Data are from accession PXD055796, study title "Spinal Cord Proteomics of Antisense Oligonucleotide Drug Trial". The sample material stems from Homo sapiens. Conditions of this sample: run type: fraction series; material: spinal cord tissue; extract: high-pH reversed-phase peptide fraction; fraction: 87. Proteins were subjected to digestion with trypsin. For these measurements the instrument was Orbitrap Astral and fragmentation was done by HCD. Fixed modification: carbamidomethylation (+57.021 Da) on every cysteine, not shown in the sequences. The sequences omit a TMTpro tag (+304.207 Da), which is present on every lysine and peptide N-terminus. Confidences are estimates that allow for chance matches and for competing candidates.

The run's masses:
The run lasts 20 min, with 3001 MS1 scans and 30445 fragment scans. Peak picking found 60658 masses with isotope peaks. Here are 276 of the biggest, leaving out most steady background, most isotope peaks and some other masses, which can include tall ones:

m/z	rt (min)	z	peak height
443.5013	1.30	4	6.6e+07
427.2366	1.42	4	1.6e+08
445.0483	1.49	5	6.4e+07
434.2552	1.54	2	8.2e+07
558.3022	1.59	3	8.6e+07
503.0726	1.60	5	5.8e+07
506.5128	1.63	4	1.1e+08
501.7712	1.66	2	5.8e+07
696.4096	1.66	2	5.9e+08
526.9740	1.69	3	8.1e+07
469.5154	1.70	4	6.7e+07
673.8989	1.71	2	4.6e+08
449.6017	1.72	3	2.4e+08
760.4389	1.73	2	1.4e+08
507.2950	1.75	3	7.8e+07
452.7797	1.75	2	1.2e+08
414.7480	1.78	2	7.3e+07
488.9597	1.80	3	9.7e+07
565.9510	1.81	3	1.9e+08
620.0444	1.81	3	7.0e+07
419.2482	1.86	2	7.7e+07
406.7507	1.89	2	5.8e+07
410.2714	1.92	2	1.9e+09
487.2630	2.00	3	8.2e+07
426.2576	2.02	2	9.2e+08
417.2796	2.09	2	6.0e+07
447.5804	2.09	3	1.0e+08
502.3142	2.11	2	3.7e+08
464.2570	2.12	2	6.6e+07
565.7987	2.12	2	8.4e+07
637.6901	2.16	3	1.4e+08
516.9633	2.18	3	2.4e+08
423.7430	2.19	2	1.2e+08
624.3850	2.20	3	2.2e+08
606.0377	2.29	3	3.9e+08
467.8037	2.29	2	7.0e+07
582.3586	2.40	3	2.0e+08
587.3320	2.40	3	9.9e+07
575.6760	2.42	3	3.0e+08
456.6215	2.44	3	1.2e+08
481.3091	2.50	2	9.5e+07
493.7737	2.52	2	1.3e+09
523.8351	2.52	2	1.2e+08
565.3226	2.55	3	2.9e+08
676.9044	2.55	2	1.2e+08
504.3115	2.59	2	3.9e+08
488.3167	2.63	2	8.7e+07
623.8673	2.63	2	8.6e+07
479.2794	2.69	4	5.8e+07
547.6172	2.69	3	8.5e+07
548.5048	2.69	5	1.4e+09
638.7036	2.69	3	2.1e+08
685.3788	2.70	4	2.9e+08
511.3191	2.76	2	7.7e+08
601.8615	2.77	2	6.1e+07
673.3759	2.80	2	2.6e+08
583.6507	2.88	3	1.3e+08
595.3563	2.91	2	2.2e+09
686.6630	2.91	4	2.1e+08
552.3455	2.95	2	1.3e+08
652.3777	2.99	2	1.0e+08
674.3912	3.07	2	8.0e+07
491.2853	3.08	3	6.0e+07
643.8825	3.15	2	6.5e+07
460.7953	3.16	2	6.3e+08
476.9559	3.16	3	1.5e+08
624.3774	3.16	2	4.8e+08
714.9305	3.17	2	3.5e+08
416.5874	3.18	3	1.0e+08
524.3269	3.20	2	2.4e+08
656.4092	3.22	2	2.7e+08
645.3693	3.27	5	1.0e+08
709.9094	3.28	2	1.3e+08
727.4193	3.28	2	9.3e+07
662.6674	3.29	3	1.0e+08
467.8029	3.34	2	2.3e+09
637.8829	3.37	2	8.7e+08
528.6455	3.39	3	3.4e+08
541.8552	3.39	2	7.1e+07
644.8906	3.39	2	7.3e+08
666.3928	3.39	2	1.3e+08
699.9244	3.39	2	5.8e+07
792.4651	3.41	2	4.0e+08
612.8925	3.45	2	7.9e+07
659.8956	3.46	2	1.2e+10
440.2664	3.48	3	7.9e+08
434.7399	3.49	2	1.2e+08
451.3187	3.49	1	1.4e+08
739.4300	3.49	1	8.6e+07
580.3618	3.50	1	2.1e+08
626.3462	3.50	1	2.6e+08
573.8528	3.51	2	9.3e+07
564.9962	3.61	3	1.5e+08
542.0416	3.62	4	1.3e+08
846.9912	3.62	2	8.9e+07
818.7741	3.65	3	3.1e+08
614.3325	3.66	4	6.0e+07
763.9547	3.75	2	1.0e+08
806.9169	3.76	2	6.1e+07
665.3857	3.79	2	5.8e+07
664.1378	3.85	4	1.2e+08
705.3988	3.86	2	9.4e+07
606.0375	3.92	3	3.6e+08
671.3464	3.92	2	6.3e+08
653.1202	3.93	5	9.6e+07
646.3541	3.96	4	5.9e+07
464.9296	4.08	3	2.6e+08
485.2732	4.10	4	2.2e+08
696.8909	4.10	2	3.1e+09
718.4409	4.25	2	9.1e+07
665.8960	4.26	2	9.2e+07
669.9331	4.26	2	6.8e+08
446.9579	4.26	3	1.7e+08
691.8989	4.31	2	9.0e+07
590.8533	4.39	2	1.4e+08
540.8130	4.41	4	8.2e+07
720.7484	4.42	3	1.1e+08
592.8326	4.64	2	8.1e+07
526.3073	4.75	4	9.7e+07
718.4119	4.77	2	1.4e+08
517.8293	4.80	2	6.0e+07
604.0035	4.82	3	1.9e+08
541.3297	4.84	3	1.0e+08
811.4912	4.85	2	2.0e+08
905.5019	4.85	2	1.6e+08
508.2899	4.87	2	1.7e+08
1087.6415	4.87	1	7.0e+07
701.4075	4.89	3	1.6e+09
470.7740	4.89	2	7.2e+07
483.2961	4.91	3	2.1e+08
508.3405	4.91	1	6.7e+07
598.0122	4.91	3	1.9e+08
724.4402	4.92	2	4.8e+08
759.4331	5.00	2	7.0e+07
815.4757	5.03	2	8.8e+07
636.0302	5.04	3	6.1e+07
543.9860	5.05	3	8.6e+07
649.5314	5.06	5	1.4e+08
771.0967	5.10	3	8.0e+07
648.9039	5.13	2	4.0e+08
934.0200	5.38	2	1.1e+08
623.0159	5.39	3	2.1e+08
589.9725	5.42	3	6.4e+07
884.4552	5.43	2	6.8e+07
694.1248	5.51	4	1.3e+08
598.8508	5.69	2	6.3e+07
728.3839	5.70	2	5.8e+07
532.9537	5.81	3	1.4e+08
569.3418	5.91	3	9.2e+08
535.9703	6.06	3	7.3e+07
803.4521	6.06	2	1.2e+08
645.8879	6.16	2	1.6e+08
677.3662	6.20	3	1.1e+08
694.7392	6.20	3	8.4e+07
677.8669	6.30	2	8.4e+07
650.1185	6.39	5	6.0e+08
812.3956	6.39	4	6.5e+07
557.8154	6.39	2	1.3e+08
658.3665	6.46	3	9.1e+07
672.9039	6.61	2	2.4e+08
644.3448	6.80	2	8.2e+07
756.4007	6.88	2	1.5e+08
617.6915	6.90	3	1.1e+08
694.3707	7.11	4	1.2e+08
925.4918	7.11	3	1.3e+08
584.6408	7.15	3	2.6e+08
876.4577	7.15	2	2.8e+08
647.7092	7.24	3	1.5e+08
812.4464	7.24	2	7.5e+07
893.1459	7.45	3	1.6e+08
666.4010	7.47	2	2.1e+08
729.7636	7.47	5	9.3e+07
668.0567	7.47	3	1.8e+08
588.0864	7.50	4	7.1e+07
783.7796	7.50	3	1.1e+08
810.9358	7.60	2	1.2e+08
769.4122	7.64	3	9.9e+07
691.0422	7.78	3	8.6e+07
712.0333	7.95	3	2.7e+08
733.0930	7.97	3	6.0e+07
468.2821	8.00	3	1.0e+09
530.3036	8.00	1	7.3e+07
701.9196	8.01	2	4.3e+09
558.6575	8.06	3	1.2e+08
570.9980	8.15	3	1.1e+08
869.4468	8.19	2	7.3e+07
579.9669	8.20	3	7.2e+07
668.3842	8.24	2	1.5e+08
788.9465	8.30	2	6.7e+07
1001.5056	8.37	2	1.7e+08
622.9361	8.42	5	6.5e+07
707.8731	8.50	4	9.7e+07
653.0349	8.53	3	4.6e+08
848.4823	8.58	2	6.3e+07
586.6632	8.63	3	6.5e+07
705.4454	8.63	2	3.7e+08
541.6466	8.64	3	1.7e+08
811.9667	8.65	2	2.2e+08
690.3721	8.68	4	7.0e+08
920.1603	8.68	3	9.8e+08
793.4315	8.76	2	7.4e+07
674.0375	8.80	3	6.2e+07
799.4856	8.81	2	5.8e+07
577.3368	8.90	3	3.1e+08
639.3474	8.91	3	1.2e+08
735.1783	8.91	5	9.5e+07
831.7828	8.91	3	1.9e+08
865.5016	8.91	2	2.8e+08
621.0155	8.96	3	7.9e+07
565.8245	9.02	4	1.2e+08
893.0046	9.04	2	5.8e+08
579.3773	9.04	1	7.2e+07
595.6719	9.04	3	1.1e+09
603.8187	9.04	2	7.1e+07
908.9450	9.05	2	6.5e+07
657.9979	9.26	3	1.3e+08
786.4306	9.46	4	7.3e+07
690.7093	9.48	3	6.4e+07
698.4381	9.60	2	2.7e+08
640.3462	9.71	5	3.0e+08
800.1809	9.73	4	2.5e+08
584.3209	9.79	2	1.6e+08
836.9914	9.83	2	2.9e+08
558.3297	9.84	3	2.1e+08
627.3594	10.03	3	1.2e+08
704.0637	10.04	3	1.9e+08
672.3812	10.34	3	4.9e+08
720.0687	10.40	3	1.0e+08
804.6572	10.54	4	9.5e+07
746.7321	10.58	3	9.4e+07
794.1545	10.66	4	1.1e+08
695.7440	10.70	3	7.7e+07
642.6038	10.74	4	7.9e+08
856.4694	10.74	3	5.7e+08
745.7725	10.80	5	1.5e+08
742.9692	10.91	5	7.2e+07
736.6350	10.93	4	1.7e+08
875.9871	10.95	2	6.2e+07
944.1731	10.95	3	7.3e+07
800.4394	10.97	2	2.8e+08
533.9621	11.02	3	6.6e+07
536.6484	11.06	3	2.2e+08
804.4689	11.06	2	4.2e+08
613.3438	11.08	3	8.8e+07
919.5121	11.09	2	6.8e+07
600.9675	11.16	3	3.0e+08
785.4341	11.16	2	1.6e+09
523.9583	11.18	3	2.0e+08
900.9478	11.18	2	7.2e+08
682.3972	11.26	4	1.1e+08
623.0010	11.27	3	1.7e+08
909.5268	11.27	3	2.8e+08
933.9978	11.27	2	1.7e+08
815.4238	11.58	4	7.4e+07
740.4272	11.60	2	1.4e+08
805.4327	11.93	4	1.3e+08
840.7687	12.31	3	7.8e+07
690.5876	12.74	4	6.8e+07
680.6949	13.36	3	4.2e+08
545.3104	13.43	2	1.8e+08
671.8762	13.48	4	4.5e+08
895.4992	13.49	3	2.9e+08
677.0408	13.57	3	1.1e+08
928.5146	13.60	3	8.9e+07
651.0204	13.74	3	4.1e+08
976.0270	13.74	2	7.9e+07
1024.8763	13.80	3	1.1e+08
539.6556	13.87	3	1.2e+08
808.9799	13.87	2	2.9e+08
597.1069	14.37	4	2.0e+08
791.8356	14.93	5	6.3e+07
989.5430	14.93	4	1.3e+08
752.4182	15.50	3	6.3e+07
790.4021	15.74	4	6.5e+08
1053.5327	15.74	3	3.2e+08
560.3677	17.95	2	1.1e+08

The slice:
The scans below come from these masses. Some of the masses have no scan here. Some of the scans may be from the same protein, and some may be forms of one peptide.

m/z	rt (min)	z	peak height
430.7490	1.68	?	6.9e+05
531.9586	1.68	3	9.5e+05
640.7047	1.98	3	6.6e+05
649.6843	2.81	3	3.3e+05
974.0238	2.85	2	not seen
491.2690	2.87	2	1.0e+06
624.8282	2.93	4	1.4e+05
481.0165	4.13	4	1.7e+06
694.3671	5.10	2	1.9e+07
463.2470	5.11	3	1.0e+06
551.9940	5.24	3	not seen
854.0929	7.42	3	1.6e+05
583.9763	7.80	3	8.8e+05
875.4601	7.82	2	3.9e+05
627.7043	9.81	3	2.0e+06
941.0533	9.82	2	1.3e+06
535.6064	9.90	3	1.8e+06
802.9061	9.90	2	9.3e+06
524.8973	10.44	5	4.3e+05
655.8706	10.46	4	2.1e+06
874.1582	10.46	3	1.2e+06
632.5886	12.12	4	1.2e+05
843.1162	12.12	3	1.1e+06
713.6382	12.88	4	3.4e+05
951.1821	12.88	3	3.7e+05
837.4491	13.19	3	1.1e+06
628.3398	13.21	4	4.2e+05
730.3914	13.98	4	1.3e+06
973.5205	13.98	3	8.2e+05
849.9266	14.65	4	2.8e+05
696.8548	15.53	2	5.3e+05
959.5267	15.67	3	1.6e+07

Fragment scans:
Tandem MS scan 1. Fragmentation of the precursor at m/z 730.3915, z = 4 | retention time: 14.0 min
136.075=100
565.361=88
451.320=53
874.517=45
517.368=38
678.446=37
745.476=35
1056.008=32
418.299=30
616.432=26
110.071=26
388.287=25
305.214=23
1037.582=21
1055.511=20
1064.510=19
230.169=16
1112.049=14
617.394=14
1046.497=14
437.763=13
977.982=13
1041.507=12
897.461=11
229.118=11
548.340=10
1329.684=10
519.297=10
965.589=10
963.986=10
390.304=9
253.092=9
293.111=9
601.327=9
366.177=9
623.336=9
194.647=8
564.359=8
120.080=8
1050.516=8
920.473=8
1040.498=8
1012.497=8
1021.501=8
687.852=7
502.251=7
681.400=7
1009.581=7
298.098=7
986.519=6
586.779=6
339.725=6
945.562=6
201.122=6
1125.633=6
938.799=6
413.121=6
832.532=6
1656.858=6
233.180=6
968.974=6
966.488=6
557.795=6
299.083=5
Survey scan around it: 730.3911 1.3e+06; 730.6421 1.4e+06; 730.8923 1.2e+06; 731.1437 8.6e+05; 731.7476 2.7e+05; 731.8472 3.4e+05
Explained peaks:
451.32  y1 +K
565.36  y2 +N
678.45  y3 +L
339.73  y3^2+
965.59  y6 +SSI
1125.63  y7 +C
418.30  b1 +L
517.37  b2 +V
616.43  b3 +V
745.48  b4 +E
874.52  b5 +E
1037.58  b6 +Y
1329.68  b8 +YE
1656.86  b11 +VLD
897.46  b12^2+ +H
1064.51  b15^2+ +CSS
548.34  y2-NH3
623.34  y8-NH3^2+
1055.51  b15-H2O^2+
1112.05  b16-H2O^2+
390.30  a1
1009.58  a6
201.12  int SI
229.12  int VE
253.09  int DH
293.11  int EY
298.10  int HC
366.18  int LDH
413.12  int DHC
110.07  H immonium
136.08  Y immonium
305.21  cleaved tag
1056.01  b15-H2O^2+ iso1
Interpretation: LVVEEYYEVLDHCSSILNK
Est. probability: 0.99

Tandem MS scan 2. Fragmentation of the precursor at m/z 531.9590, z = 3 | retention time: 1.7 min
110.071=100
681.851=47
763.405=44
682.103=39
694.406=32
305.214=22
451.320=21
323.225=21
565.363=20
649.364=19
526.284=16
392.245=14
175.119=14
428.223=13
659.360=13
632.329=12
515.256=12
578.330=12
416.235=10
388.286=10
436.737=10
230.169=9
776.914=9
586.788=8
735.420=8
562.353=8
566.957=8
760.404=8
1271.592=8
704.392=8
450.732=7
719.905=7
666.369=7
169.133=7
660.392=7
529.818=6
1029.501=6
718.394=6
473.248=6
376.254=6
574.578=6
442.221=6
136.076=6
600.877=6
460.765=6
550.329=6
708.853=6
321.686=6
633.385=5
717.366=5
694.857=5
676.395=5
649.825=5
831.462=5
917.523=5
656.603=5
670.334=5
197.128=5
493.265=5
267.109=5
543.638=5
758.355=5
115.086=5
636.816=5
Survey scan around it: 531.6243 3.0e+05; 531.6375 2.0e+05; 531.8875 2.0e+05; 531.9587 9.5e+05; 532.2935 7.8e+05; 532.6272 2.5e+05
Explained peaks:
451.32  y1 +K
565.36  y2 +N
694.41  y3 +E
831.46  y4 +H
416.24  y4^2+
392.25  b1 +S
578.33  b2 +W
649.36  b3 +A
763.41  b4 +N
450.73  b5^2+ +H
1029.50  b6 +E
515.26  b6^2+
676.40  y3-H2O
442.22  b5-NH3^2+
550.33  a2
526.28  precursor-NH3^3+
267.11  int HE
110.07  H immonium
305.21  cleaved tag
Interpretation: SWANHENK
Est. probability: 0.99

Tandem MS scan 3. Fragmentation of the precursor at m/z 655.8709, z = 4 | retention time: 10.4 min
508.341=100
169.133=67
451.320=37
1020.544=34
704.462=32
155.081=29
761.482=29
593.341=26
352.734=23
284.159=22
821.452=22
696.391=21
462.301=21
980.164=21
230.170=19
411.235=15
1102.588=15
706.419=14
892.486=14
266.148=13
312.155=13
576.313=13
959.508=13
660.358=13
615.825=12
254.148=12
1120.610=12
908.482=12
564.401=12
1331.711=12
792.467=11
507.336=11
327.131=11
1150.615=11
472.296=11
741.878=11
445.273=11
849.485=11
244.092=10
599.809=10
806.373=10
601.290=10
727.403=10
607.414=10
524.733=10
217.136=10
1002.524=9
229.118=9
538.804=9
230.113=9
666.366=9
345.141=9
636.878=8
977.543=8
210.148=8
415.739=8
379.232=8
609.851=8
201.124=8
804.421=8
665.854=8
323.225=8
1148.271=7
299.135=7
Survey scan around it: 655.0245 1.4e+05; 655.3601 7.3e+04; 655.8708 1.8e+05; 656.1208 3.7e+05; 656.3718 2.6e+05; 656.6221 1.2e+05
Explained peaks:
451.32  y1 +K
508.34  y2 +G
607.41  y3 +V
704.46  y4 +P
352.73  y4^2+
761.48  y5 +G
636.88  y10^2+
462.30  b1 +R[+0.9840]
593.34  b2 +M
706.42  b3 +L
821.45  b4 +D
892.49  b5 +A
1020.54  b6 +Q
472.30  y7-H2O^2+
576.31  b2-NH3
804.42  b4-NH3
1002.52  b6-H2O
1102.59  b7-NH3
615.83  b8-NH3^2+
665.85  b9-H2O^2+
155.08  int GP
201.12  int SI
229.12  int LD
230.11  int QT
254.15  int GPV
266.15  int PVS-H2O
284.16  int PVS
312.16  int DPV
327.13  int QTD-H2O
345.14  int QTD
Interpretation: R[+0.9840]MLDAQVQTDPVSIGPVGK
Est. probability: 0.90

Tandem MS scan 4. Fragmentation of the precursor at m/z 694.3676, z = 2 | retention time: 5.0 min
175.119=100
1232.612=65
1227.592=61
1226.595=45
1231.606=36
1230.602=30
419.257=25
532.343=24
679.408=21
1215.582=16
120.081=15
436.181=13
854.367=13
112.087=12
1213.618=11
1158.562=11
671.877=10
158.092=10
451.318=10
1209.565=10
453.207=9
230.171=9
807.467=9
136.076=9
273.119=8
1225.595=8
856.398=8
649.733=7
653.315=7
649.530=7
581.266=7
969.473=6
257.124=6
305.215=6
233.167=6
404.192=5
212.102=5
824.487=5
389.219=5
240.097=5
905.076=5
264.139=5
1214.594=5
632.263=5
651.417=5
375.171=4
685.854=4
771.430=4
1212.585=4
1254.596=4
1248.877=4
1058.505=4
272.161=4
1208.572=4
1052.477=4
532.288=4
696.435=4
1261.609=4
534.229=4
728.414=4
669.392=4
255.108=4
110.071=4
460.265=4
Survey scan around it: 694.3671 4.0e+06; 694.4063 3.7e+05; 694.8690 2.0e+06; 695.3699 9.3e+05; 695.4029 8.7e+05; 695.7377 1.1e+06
Explained peaks:
175.12  y1 +R
453.21  y3 +YD
581.27  y4 +Q
856.40  y6 +FQ
969.47  y7 +L
419.26  b1 +N
532.34  b2 +L
679.41  b3 +F
807.47  b4 +Q
1213.62  b7 +QYD
158.09  y1-NH3
273.12  y2-NH3
436.18  y3-NH3
651.42  a3
685.85  precursor-NH3^2+
389.22  int LFQ
404.19  int FQQ
112.09  R-NH3 immonium
120.08  F immonium
136.08  Y immonium
305.22  cleaved tag
Interpretation: NLFQQYDR
Est. probability: 0.99

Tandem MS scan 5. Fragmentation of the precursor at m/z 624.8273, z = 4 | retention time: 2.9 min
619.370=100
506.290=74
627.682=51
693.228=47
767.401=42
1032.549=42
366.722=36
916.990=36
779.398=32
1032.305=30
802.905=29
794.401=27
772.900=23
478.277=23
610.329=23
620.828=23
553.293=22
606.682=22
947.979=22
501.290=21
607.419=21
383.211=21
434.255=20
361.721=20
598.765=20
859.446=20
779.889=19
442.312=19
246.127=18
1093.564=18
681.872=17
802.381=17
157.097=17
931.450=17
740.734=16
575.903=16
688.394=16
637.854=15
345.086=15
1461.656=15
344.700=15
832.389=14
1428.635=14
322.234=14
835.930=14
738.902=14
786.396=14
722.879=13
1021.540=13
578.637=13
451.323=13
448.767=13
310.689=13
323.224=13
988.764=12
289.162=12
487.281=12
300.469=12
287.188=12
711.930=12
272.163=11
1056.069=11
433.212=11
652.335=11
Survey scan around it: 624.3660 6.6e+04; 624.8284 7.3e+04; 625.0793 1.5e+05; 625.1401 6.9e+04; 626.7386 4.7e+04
Explained peaks:
607.42  y2 +KR
361.72  y3^2+ +D
501.29  y6^2+ +AAH
637.85  y8^2+ +CI
802.91  y11^2+ +ENS
859.45  y12^2+ +I
506.29  b2 +NS
619.37  b3 +L
779.40  b4 +C
1021.54  b6 +IE
794.40  y11-NH3^2+
Interpretation: NSLCIENSCIAAHDKR
Est. probability: 0.99

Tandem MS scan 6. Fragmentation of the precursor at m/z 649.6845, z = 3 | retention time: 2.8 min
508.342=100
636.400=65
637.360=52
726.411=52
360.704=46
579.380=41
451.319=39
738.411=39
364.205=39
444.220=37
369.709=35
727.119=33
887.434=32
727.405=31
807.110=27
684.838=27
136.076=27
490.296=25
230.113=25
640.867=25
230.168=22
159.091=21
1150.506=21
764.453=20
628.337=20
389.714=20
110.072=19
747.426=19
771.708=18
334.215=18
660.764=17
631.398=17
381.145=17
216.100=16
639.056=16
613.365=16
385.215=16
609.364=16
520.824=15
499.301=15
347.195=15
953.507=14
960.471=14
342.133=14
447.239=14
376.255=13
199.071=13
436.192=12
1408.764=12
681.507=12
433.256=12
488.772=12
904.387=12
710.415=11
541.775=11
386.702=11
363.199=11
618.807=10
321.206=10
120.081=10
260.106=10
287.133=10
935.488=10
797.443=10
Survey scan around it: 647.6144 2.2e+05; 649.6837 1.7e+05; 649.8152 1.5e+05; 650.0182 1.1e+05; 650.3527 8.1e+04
Explained peaks:
451.32  y1 +K
508.34  y2 +G
579.38  y3 +A
636.40  y4 +G
764.45  y5 +Q
433.26  y6^2+ +T
376.26  b1 +A
490.30  b2 +N
637.36  b3 +F
738.41  b4 +T
953.51  b6 +SQ
747.43  y5-NH3
488.77  y7-H2O^2+
935.49  b6-H2O
609.36  a3
710.42  a4
287.13  int TQG
120.08  F immonium
Interpretation: ANFTSQETQGAGK
Est. probability: 0.99

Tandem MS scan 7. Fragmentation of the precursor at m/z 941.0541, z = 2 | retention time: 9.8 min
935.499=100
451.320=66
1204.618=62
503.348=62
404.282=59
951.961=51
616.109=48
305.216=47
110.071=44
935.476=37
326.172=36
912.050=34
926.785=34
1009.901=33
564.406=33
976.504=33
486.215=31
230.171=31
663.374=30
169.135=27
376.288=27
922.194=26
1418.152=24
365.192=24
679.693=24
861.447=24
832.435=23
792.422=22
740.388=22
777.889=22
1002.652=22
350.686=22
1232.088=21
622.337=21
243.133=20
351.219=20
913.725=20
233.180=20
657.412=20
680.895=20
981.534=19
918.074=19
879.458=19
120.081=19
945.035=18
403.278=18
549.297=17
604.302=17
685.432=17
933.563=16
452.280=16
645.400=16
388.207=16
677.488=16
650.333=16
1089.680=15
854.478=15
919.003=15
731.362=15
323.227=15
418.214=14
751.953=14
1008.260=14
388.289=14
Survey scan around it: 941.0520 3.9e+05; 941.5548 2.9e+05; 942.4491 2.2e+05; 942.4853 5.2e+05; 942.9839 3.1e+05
Explained peaks:
451.32  y1 +K
564.41  y2 +I
677.49  y3 +I
1002.65  y6 +PVE
1089.68  y7 +S
404.28  b1 +V
503.35  b2 +V
663.37  b3 +C
792.42  b4 +E
879.46  b5 +S
976.50  b6 +P
1204.62  b8 +VE
861.45  b5-H2O
376.29  a1
326.17  int PVE
305.22  cleaved tag
Interpretation: VVCESPVEIIK
Est. probability: 0.99

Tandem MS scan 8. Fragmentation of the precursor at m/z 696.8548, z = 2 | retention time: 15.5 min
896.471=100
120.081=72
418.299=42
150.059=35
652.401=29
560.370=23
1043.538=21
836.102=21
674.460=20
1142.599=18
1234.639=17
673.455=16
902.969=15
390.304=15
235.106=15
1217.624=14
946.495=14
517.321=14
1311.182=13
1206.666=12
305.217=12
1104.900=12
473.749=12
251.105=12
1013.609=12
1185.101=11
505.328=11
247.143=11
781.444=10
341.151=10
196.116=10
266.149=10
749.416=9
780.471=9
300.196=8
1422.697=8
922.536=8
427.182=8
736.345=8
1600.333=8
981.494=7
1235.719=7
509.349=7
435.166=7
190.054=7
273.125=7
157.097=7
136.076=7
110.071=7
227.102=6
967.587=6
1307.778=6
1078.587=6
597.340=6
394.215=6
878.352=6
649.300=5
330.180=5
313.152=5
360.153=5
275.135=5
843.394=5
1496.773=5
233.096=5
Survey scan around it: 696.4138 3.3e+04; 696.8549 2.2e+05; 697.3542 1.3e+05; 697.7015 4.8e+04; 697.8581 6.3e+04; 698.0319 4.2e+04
Explained peaks:
150.06  y1 +M
251.11  y2 +T
418.30  b1 +L
505.33  b2 +S
652.40  b3 +F
781.44  b4 +E
896.47  b5 +D
1043.54  b6 +F
1142.60  b7 +V
233.10  y2-H2O
390.30  a1
235.11  int SF
247.14  int FV
120.08  F immonium
305.22  cleaved tag
Interpretation: LSFEDFVTM
Est. probability: 0.99

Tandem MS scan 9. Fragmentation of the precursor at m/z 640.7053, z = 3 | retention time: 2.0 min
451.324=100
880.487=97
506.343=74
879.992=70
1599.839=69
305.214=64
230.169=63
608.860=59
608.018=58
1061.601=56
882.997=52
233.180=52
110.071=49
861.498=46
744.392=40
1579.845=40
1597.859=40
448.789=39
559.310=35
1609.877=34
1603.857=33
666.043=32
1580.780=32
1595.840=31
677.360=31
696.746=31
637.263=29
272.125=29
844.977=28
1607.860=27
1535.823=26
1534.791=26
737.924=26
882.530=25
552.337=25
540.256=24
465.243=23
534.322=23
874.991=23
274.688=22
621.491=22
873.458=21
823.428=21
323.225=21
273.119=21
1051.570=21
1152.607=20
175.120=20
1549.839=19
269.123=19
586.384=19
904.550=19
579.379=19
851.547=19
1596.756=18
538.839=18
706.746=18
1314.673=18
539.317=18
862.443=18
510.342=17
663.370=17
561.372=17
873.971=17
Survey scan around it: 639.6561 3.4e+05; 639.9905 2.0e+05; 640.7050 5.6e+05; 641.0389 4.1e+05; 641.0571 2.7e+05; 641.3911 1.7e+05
Explained peaks:
451.32  y1 +K
579.38  y2 +Q
506.34  y3^2+ +K
534.32  b3 +SAA
663.37  b4 +E
561.37  y2-H2O
305.21  cleaved tag
Interpretation: SAAEMN[+0.9840]KQK
Est. probability: 0.70
Alternative assignments: none of these 0.30

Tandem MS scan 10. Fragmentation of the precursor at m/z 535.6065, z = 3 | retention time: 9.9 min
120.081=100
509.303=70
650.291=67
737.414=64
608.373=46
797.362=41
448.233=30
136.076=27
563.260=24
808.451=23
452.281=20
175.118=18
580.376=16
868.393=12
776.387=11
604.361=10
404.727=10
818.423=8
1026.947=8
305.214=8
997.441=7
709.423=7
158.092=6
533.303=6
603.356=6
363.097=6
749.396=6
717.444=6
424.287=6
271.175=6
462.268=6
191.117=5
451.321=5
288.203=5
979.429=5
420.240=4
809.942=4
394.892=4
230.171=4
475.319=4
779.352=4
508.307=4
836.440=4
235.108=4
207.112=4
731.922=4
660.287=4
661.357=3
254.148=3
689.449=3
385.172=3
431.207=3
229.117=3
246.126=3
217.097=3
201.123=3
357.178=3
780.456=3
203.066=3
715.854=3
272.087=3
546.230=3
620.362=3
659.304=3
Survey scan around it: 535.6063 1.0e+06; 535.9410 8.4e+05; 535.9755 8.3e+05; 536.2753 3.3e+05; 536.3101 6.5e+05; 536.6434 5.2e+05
Explained peaks:
175.12  y1 +R
288.20  y2 +L
448.23  y3 +C
563.26  y4 +D
650.29  y5 +S
797.36  y6 +F
868.39  y7 +A
997.44  y8 +E
452.28  b1 +F
509.30  b2 +G
608.37  b3 +V
737.41  b4 +E
808.45  b5 +A
158.09  y1-NH3
271.18  y2-NH3
431.21  y3-NH3
546.23  y4-NH3
779.35  y6-H2O
979.43  y8-H2O
424.29  a1
580.38  a3
709.42  a4
780.46  a5
201.12  int VE-CO
203.07  int SD
207.11  int FS-CO
217.10  int FS-H2O
229.12  int VE
235.11  int FS
357.18  int GVEA
363.10  int SDC
120.08  F immonium
305.21  cleaved tag
Interpretation: FGVEAFSDCLR
Est. probability: 0.99

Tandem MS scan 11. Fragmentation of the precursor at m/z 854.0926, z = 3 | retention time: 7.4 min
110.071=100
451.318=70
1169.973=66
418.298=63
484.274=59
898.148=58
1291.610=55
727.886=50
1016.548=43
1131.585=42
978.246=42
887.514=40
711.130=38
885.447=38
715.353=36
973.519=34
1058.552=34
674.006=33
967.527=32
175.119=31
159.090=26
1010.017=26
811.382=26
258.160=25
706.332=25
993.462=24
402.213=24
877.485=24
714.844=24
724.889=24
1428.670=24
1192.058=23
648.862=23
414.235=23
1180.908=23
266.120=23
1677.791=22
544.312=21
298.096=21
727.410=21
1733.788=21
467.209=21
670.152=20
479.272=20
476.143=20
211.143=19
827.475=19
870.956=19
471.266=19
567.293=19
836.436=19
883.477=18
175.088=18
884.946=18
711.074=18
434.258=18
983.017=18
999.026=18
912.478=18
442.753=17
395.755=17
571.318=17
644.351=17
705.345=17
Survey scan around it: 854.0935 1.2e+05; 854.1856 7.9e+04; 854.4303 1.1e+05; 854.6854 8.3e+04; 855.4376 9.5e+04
Explained peaks:
175.12  y1 +R
887.51  y8
1016.55  y9 +E
1131.59  y10 +D
1291.61  y11 +C
1428.67  y12 +H
714.84  y12^2+
1733.79  y15 +GTF
418.30  b1 +I
827.48  b5
414.24  b5^2+
442.75  b6^2+ +G
715.35  b10^2+
706.33  y12-NH3^2+
967.53  b7-H2O
484.27  b7-H2O^2+
476.14  int CDEA
110.07  H immonium
Interpretation: IGTHNGTFHCDEALACALLR
Est. probability: 0.90

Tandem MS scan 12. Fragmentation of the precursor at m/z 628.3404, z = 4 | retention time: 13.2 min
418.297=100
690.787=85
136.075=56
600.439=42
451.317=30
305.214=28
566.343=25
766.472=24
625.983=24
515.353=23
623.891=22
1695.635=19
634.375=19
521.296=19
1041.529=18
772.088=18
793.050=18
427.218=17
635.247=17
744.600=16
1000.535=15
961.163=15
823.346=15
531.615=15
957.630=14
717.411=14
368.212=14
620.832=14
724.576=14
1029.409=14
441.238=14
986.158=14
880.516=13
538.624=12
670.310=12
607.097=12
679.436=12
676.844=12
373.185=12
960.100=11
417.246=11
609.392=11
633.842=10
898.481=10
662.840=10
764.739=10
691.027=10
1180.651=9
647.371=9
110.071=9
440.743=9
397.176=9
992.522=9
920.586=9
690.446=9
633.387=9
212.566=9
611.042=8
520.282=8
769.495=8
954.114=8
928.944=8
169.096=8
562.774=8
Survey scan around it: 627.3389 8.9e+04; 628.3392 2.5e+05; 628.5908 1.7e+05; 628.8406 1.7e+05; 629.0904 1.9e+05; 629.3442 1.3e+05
Explained peaks:
451.32  y1 +K
566.34  y2 +D
679.44  y3 +I
766.47  y4 +S
620.83  y8^2+
521.30  b2 +TD
634.38  b3 +I
898.48  b5 +TY
717.41  b4-H2O
373.19  int PAGF
635.25  int PAGFM[+15.9949]D
136.08  Y immonium
305.21  cleaved tag
Interpretation: TDITYPAGFM[+15.9949]DVISIDK
Est. probability: 0.99

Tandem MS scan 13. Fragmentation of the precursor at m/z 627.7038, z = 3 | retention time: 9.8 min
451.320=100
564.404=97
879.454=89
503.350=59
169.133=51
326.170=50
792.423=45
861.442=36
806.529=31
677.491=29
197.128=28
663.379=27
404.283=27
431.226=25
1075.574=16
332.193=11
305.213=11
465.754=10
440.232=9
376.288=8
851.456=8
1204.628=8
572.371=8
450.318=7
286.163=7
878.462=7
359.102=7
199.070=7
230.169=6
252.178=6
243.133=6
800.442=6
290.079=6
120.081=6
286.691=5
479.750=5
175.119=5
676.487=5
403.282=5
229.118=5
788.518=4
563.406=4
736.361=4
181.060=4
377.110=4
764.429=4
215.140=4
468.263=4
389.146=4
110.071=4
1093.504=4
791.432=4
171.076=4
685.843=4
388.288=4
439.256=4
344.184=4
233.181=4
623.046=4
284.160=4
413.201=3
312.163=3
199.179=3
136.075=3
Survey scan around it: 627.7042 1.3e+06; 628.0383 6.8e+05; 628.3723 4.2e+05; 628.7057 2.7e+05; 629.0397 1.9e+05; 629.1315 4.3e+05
The same neutral mass as scan 7, in a different charge state and at about the same time. The peaks in common include scan 7's b2, b3, b4, b5, b8, y1, y2 and y3.
Explained peaks:
451.32  y1 +K
564.40  y2 +I
677.49  y3 +I
806.53  y4 +E
404.28  b1 +V
503.35  b2 +V
663.38  b3 +C
792.42  b4 +E
879.45  b5 +S
1075.57  b7 +PV
1204.63  b8 +E
788.52  y4-H2O
861.44  b5-H2O
376.29  a1
764.43  a4
851.46  a5
169.13  int PV-CO
197.13  int PV
215.14  int EI-CO
229.12  int VE
243.13  int EI
284.16  int SPV
290.08  int CE
326.17  int PVE
359.10  int CES-H2O
377.11  int CES
389.15  int VCE
413.20  int ESPV
439.26  int PVEI
305.21  cleaved tag
Interpretation: VVCESPVEIIK
Est. probability: 0.99

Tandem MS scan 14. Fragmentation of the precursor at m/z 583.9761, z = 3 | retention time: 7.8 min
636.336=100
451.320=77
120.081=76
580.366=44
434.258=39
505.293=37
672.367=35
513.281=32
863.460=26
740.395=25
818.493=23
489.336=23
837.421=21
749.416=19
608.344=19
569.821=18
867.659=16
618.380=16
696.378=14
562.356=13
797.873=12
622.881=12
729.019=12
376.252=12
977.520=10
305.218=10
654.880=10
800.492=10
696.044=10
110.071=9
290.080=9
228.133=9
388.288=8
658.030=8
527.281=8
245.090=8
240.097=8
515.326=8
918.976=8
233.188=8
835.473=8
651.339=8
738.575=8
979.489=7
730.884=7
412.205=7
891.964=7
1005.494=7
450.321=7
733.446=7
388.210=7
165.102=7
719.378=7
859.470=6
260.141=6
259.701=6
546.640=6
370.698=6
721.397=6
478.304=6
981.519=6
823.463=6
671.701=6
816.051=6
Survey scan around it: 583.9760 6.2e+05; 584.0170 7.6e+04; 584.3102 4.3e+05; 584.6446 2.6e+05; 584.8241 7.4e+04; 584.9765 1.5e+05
Explained peaks:
451.32  y1 +K
580.37  y2 +E
740.40  y3 +C
370.70  y3^2+
434.26  b1 +E
505.29  b2 +A
636.34  b3 +M
749.42  b4 +L
863.46  b5 +N
562.36  y2-H2O
608.34  a3
835.47  a5
228.13  int LN
290.08  int CE
120.08  F immonium
Interpretation: EAMLNFCEK
Est. probability: 0.99

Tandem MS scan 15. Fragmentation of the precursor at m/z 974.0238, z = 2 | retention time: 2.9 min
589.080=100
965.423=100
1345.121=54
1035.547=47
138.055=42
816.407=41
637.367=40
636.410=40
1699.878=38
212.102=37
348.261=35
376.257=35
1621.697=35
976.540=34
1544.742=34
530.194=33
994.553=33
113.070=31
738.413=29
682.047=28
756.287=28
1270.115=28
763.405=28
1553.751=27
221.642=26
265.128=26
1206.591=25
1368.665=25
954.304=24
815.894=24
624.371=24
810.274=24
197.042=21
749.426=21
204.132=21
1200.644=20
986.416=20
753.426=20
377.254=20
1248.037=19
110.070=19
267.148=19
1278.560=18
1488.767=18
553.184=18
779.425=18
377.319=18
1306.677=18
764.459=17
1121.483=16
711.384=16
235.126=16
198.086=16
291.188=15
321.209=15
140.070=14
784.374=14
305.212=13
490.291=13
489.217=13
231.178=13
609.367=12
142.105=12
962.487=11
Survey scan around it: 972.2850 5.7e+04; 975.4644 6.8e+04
Same neutral mass as scan 6, in a different charge state and at about the same time. Shared peaks include that scan's b1, b2, b3, b4, y4 and y5.
Explained peaks:
636.41  y4
764.46  y5 +Q
994.55  y7 +ET
376.26  b1 +A
490.29  b2 +N
637.37  b3 +F
738.41  b4 +T
1368.67  b10
976.54  y7-H2O
348.26  a1
609.37  a3
Interpretation: ANFTSQETQGAGK
Est. probability: 0.99

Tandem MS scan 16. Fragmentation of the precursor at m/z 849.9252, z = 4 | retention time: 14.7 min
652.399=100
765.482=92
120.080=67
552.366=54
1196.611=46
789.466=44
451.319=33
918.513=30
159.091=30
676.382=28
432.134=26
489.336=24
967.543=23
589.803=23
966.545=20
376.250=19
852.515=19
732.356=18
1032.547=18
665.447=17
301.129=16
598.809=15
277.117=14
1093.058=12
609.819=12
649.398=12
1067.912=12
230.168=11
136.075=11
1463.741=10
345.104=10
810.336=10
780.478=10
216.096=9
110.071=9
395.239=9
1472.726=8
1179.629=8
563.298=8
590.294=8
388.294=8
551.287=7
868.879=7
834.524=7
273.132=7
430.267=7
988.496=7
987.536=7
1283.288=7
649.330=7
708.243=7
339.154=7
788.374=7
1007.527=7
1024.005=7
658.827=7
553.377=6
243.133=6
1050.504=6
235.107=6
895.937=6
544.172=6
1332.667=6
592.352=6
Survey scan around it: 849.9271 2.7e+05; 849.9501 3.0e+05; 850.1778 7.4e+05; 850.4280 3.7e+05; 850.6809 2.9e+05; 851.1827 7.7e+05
Explained peaks:
451.32  y1 +K
552.37  y2 +T
665.45  y3 +L
780.48  y4 +D
966.55  y6 +GE
563.30  b2 +EE
676.38  b3 +I
789.47  b4 +L
918.51  b5 +E
1032.55  b6 +N
1332.67  b8 +WN
1024.01  y16-H2O^2+
120.08  F immonium
136.08  Y immonium
159.09  W immonium
967.54  y6 iso1
Interpretation: EEILENWNMFVGSQATNYGEDLTK
Est. probability: 0.99

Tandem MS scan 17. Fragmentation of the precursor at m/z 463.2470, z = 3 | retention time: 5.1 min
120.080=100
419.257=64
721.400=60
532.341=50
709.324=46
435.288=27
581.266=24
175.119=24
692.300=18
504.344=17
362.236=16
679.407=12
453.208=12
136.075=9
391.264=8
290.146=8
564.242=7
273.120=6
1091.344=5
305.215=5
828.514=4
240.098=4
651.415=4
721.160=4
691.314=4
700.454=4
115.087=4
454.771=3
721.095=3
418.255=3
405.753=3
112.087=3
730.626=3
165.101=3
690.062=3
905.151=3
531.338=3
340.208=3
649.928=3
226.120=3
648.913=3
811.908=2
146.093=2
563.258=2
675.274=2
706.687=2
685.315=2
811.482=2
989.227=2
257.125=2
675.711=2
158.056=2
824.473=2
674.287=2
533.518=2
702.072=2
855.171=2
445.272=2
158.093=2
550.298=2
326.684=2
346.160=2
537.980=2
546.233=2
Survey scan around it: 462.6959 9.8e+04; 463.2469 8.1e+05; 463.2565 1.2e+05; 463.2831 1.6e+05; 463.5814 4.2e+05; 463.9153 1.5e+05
The same neutral mass as scan 4, at another charge and at about the same time. Shared peaks include that scan's b1, b2, b3, y1, y3 and y4.
Explained peaks:
175.12  y1 +R
290.15  y2 +D
453.21  y3 +Y
581.27  y4 +Q
709.32  y5 +Q
419.26  b1 +N
532.34  b2 +L
679.41  b3 +F
158.09  y1-NH3
273.12  y2-NH3
563.26  y4-H2O
564.24  y4-NH3
691.31  y5-H2O
692.30  y5-NH3
346.16  y5-H2O^2+
391.26  a1
504.34  a2
651.42  a3
257.13  int QQ
112.09  R-NH3 immonium
120.08  F immonium
136.08  Y immonium
305.22  cleaved tag
Interpretation: NLFQQYDR
Est. probability: 0.99

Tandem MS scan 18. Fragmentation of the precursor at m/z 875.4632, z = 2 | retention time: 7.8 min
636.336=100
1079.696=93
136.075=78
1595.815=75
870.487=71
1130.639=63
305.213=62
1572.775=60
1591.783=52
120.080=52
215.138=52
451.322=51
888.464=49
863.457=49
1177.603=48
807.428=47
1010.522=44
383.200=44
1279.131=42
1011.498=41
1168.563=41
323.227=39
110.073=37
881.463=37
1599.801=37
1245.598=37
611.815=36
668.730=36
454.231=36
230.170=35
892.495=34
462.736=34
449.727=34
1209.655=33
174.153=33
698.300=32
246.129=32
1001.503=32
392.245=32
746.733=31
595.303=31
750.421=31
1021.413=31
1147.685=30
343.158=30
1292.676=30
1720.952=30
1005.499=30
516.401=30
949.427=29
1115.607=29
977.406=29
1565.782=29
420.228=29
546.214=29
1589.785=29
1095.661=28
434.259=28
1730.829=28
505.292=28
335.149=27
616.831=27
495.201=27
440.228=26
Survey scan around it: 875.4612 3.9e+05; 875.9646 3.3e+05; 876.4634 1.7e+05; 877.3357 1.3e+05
The same neutral mass as scan 14, at another charge and at about the same time. Shared peaks include that scan's b1, b2, b3, b5 and y1.
Explained peaks:
451.32  y1 +K
1001.50  y5
434.26  b1 +E
505.29  b2 +A
636.34  b3 +M
863.46  b5 +LN
1010.52  b6 +F
120.08  F immonium
305.21  cleaved tag
Interpretation: EAMLNFCEK
Est. probability: 0.90

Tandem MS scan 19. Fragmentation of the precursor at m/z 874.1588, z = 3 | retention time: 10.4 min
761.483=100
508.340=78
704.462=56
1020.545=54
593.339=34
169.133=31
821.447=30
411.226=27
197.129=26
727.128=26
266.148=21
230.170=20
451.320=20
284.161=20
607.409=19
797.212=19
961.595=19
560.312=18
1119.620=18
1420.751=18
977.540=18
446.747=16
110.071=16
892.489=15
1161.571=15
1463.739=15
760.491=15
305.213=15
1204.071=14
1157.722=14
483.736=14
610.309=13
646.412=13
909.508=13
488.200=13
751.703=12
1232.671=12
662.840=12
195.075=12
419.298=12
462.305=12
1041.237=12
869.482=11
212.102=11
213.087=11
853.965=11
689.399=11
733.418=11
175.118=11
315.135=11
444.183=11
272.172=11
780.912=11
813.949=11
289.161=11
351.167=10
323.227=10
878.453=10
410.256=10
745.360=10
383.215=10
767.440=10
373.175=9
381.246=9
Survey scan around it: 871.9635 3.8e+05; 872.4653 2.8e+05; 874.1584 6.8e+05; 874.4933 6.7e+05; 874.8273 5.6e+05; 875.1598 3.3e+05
The same neutral mass as scan 3, at another charge and at about the same time. The peaks in common include that scan's b4, b5, b6, y1, y2, y3, y4 and y5.
Explained peaks:
451.32  y1 +K
508.34  y2 +G
607.41  y3 +V
704.46  y4 +P
761.48  y5 +G
381.25  y5^2+
961.60  y7 +SI
1157.72  y9 +PV
462.31  b1 +R[+0.9840]
593.34  b2 +M
821.45  b4 +LD
411.23  b4^2+
892.49  b5 +A
446.75  b5^2+
1020.55  b6 +Q
1119.62  b7 +V
560.31  b7^2+
1463.74  b10 +QTD
780.91  b11^2+ +P
689.40  b3-NH3
169.13  int PV-CO
197.13  int PV
213.09  int DP
266.15  int PVS-H2O
284.16  int PVS
305.21  cleaved tag
Interpretation: R[+0.9840]MLDAQVQTDPVSIGPVGK
Est. probability: 0.90

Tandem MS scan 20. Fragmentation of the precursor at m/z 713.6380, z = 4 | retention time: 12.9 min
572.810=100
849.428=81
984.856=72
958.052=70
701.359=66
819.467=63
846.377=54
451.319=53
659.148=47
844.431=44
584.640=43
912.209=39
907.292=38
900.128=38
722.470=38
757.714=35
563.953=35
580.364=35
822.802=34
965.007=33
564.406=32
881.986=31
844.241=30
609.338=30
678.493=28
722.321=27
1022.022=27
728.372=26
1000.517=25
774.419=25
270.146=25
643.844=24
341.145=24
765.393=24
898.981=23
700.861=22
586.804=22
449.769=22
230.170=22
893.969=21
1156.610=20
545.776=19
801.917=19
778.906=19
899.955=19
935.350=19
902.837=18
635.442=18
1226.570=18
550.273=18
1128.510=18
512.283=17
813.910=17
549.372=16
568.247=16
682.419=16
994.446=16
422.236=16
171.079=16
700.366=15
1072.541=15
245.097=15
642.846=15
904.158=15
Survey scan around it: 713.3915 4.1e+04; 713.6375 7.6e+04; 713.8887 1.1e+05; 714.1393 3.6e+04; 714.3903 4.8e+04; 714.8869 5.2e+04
Explained peaks:
451.32  y1 +K
564.41  y2 +L
635.44  y3 +A
722.47  y4 +S
642.85  b8^2+
700.37  b9^2+ +D
1022.02  b15^2+
849.43  b12-H2O^2+
Interpretation: RVDDFSFIDQTSVLDSSALK
Est. probability: 0.90

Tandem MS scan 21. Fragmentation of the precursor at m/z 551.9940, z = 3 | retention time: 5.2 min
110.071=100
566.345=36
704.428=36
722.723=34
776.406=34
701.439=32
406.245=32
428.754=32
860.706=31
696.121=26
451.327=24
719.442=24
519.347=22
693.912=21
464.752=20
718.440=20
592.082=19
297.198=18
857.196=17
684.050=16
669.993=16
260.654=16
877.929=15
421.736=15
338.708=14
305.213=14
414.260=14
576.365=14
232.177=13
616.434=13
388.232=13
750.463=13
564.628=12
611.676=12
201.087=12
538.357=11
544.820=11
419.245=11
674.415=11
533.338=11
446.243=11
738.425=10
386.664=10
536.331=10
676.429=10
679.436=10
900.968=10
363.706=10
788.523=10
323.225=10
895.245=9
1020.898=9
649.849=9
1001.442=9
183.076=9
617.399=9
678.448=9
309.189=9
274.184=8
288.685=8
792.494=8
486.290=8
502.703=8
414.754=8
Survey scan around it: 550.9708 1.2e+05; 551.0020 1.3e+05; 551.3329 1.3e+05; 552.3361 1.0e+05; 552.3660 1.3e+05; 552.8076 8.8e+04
Explained peaks:
451.33  y1 +K
566.35  y2 +D
679.44  y3 +L
750.46  y4 +A
519.35  b2 +TL
576.37  b3 +G
704.43  b4 +Q
676.43  a4
305.21  cleaved tag
Interpretation: TLGQAEALDK
Est. probability: 0.90

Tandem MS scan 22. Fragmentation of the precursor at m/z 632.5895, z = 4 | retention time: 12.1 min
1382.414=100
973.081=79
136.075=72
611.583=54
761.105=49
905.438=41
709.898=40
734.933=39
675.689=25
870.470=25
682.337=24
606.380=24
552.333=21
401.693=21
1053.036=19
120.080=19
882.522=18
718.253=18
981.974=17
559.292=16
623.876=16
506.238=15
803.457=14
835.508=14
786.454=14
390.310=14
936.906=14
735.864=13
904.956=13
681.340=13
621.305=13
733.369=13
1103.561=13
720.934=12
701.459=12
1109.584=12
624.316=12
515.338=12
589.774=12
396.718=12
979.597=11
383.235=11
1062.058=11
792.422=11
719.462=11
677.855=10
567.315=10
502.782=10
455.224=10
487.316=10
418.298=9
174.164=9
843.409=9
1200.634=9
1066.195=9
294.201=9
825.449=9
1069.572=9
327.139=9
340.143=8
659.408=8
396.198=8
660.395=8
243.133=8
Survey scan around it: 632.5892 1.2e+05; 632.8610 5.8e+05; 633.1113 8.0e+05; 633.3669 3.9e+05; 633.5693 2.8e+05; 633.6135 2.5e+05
Explained peaks:
803.46  y7
1069.57  y9 +HE
621.31  y11^2+ +GD
677.86  y12^2+ +L
904.96  y15^2+ +YYQ
418.30  b1 +I
606.38  b3 +ST
719.46  b4 +L
882.52  b5 +Y
733.37  y13-NH3^2+
487.32  b2-H2O
701.46  b4-H2O
390.31  a1
136.08  Y immonium
Interpretation: ISTLYYQLGDHELSLSEVR
Est. probability: 0.90

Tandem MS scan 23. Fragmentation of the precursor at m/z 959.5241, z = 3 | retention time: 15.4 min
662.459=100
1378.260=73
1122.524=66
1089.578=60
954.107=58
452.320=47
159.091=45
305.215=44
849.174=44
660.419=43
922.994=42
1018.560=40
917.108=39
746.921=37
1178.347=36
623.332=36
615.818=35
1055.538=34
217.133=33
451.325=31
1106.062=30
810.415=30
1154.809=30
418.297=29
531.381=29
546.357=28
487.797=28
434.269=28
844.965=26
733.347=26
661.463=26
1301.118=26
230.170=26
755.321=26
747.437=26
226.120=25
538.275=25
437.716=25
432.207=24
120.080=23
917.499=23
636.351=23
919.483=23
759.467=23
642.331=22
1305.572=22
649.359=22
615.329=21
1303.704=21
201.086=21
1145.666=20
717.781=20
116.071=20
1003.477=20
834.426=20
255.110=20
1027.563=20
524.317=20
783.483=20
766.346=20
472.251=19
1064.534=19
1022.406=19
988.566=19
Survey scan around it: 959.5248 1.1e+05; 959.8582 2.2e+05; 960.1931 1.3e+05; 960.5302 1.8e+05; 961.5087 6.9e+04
Explained peaks:
451.33  y1 +K
1089.58  y7
623.33  y8^2+ +R
418.30  b1 +L
531.38  b2 +I
660.42  b3 +E
305.22  cleaved tag
Interpretation: LIESAEELIRDGRYTDATSK as its M+1 isotope
Est. probability: 0.40
Alternative assignments: none of these 0.60

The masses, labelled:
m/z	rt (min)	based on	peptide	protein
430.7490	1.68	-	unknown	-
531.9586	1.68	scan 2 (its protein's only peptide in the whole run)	SWANHENK	UEVLD (rests on one peptide)
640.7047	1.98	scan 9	SAAEMN[+0.9840]KQK (uncertain)	BCAS1, if the peptide is right
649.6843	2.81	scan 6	ANFTSQETQGAGK	BCAS1
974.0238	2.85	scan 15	ANFTSQETQGAGK	BCAS1
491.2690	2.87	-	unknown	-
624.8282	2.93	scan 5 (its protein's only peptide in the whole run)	NSLCIENSCIAAHDKR	TGFBI (rests on one peptide)
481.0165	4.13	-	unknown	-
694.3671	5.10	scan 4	NLFQQYDR	PEF1
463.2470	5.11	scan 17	NLFQQYDR	PEF1
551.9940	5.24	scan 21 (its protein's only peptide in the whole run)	TLGQAEALDK	AK4 (rests on one peptide)
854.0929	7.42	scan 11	IGTHNGTFHCDEALACALLR	MYG1
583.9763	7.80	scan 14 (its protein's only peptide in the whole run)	EAMLNFCEK	LMOD1 (rests on one peptide)
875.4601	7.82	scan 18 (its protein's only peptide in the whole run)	EAMLNFCEK	LMOD1 (rests on one peptide)
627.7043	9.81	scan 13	VVCESPVEIIK	BCAS1
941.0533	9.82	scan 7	VVCESPVEIIK	BCAS1
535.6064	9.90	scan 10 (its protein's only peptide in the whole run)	FGVEAFSDCLR	BDH1 (rests on one peptide)
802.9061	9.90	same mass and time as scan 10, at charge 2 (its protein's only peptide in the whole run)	FGVEAFSDCLR	BDH1 (rests on one peptide)
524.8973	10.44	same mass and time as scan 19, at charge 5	R[+0.9840]MLDAQVQTDPVSIGPVGK	BCAS1
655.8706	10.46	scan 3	R[+0.9840]MLDAQVQTDPVSIGPVGK	BCAS1
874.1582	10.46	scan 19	R[+0.9840]MLDAQVQTDPVSIGPVGK	BCAS1
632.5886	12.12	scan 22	ISTLYYQLGDHELSLSEVR	DNAJC3
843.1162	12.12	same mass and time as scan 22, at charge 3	ISTLYYQLGDHELSLSEVR	DNAJC3
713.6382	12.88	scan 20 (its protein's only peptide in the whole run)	RVDDFSFIDQTSVLDSSALK	KIAA1671 (rests on one peptide)
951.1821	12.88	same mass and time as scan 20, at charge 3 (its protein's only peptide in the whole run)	RVDDFSFIDQTSVLDSSALK	KIAA1671 (rests on one peptide)
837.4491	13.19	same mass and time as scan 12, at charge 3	TDITYPAGFM[+15.9949]DVISIDK	RPS4X
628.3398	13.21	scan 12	TDITYPAGFM[+15.9949]DVISIDK	RPS4X
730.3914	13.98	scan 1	LVVEEYYEVLDHCSSILNK	AIP
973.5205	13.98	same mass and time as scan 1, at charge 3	LVVEEYYEVLDHCSSILNK	AIP
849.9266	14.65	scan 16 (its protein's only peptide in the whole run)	EEILENWNMFVGSQATNYGEDLTK	RCN1 (rests on one peptide)
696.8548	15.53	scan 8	LSFEDFVTM	PEF1
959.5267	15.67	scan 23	LIESAEELIRDGRYTDATSK as its M+1 isotope (only a guess)	DNAJC3, if the peptide is right

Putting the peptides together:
- Scans 3, 6, 7, 13, 15 and 19: 3 peptides of Breast carcinoma-amplified sequence 1 (BCAS1, O75363). These scans cover residues 326-338, 395-405 and 564-582 of its 584 residues. Scan 9 may belong here too.
- Scans 4, 8 and 17: 2 peptides of Peflin (PEF1, Q9UBV8). These scans cover residues 188-195 and 270-278 of its 284 residues.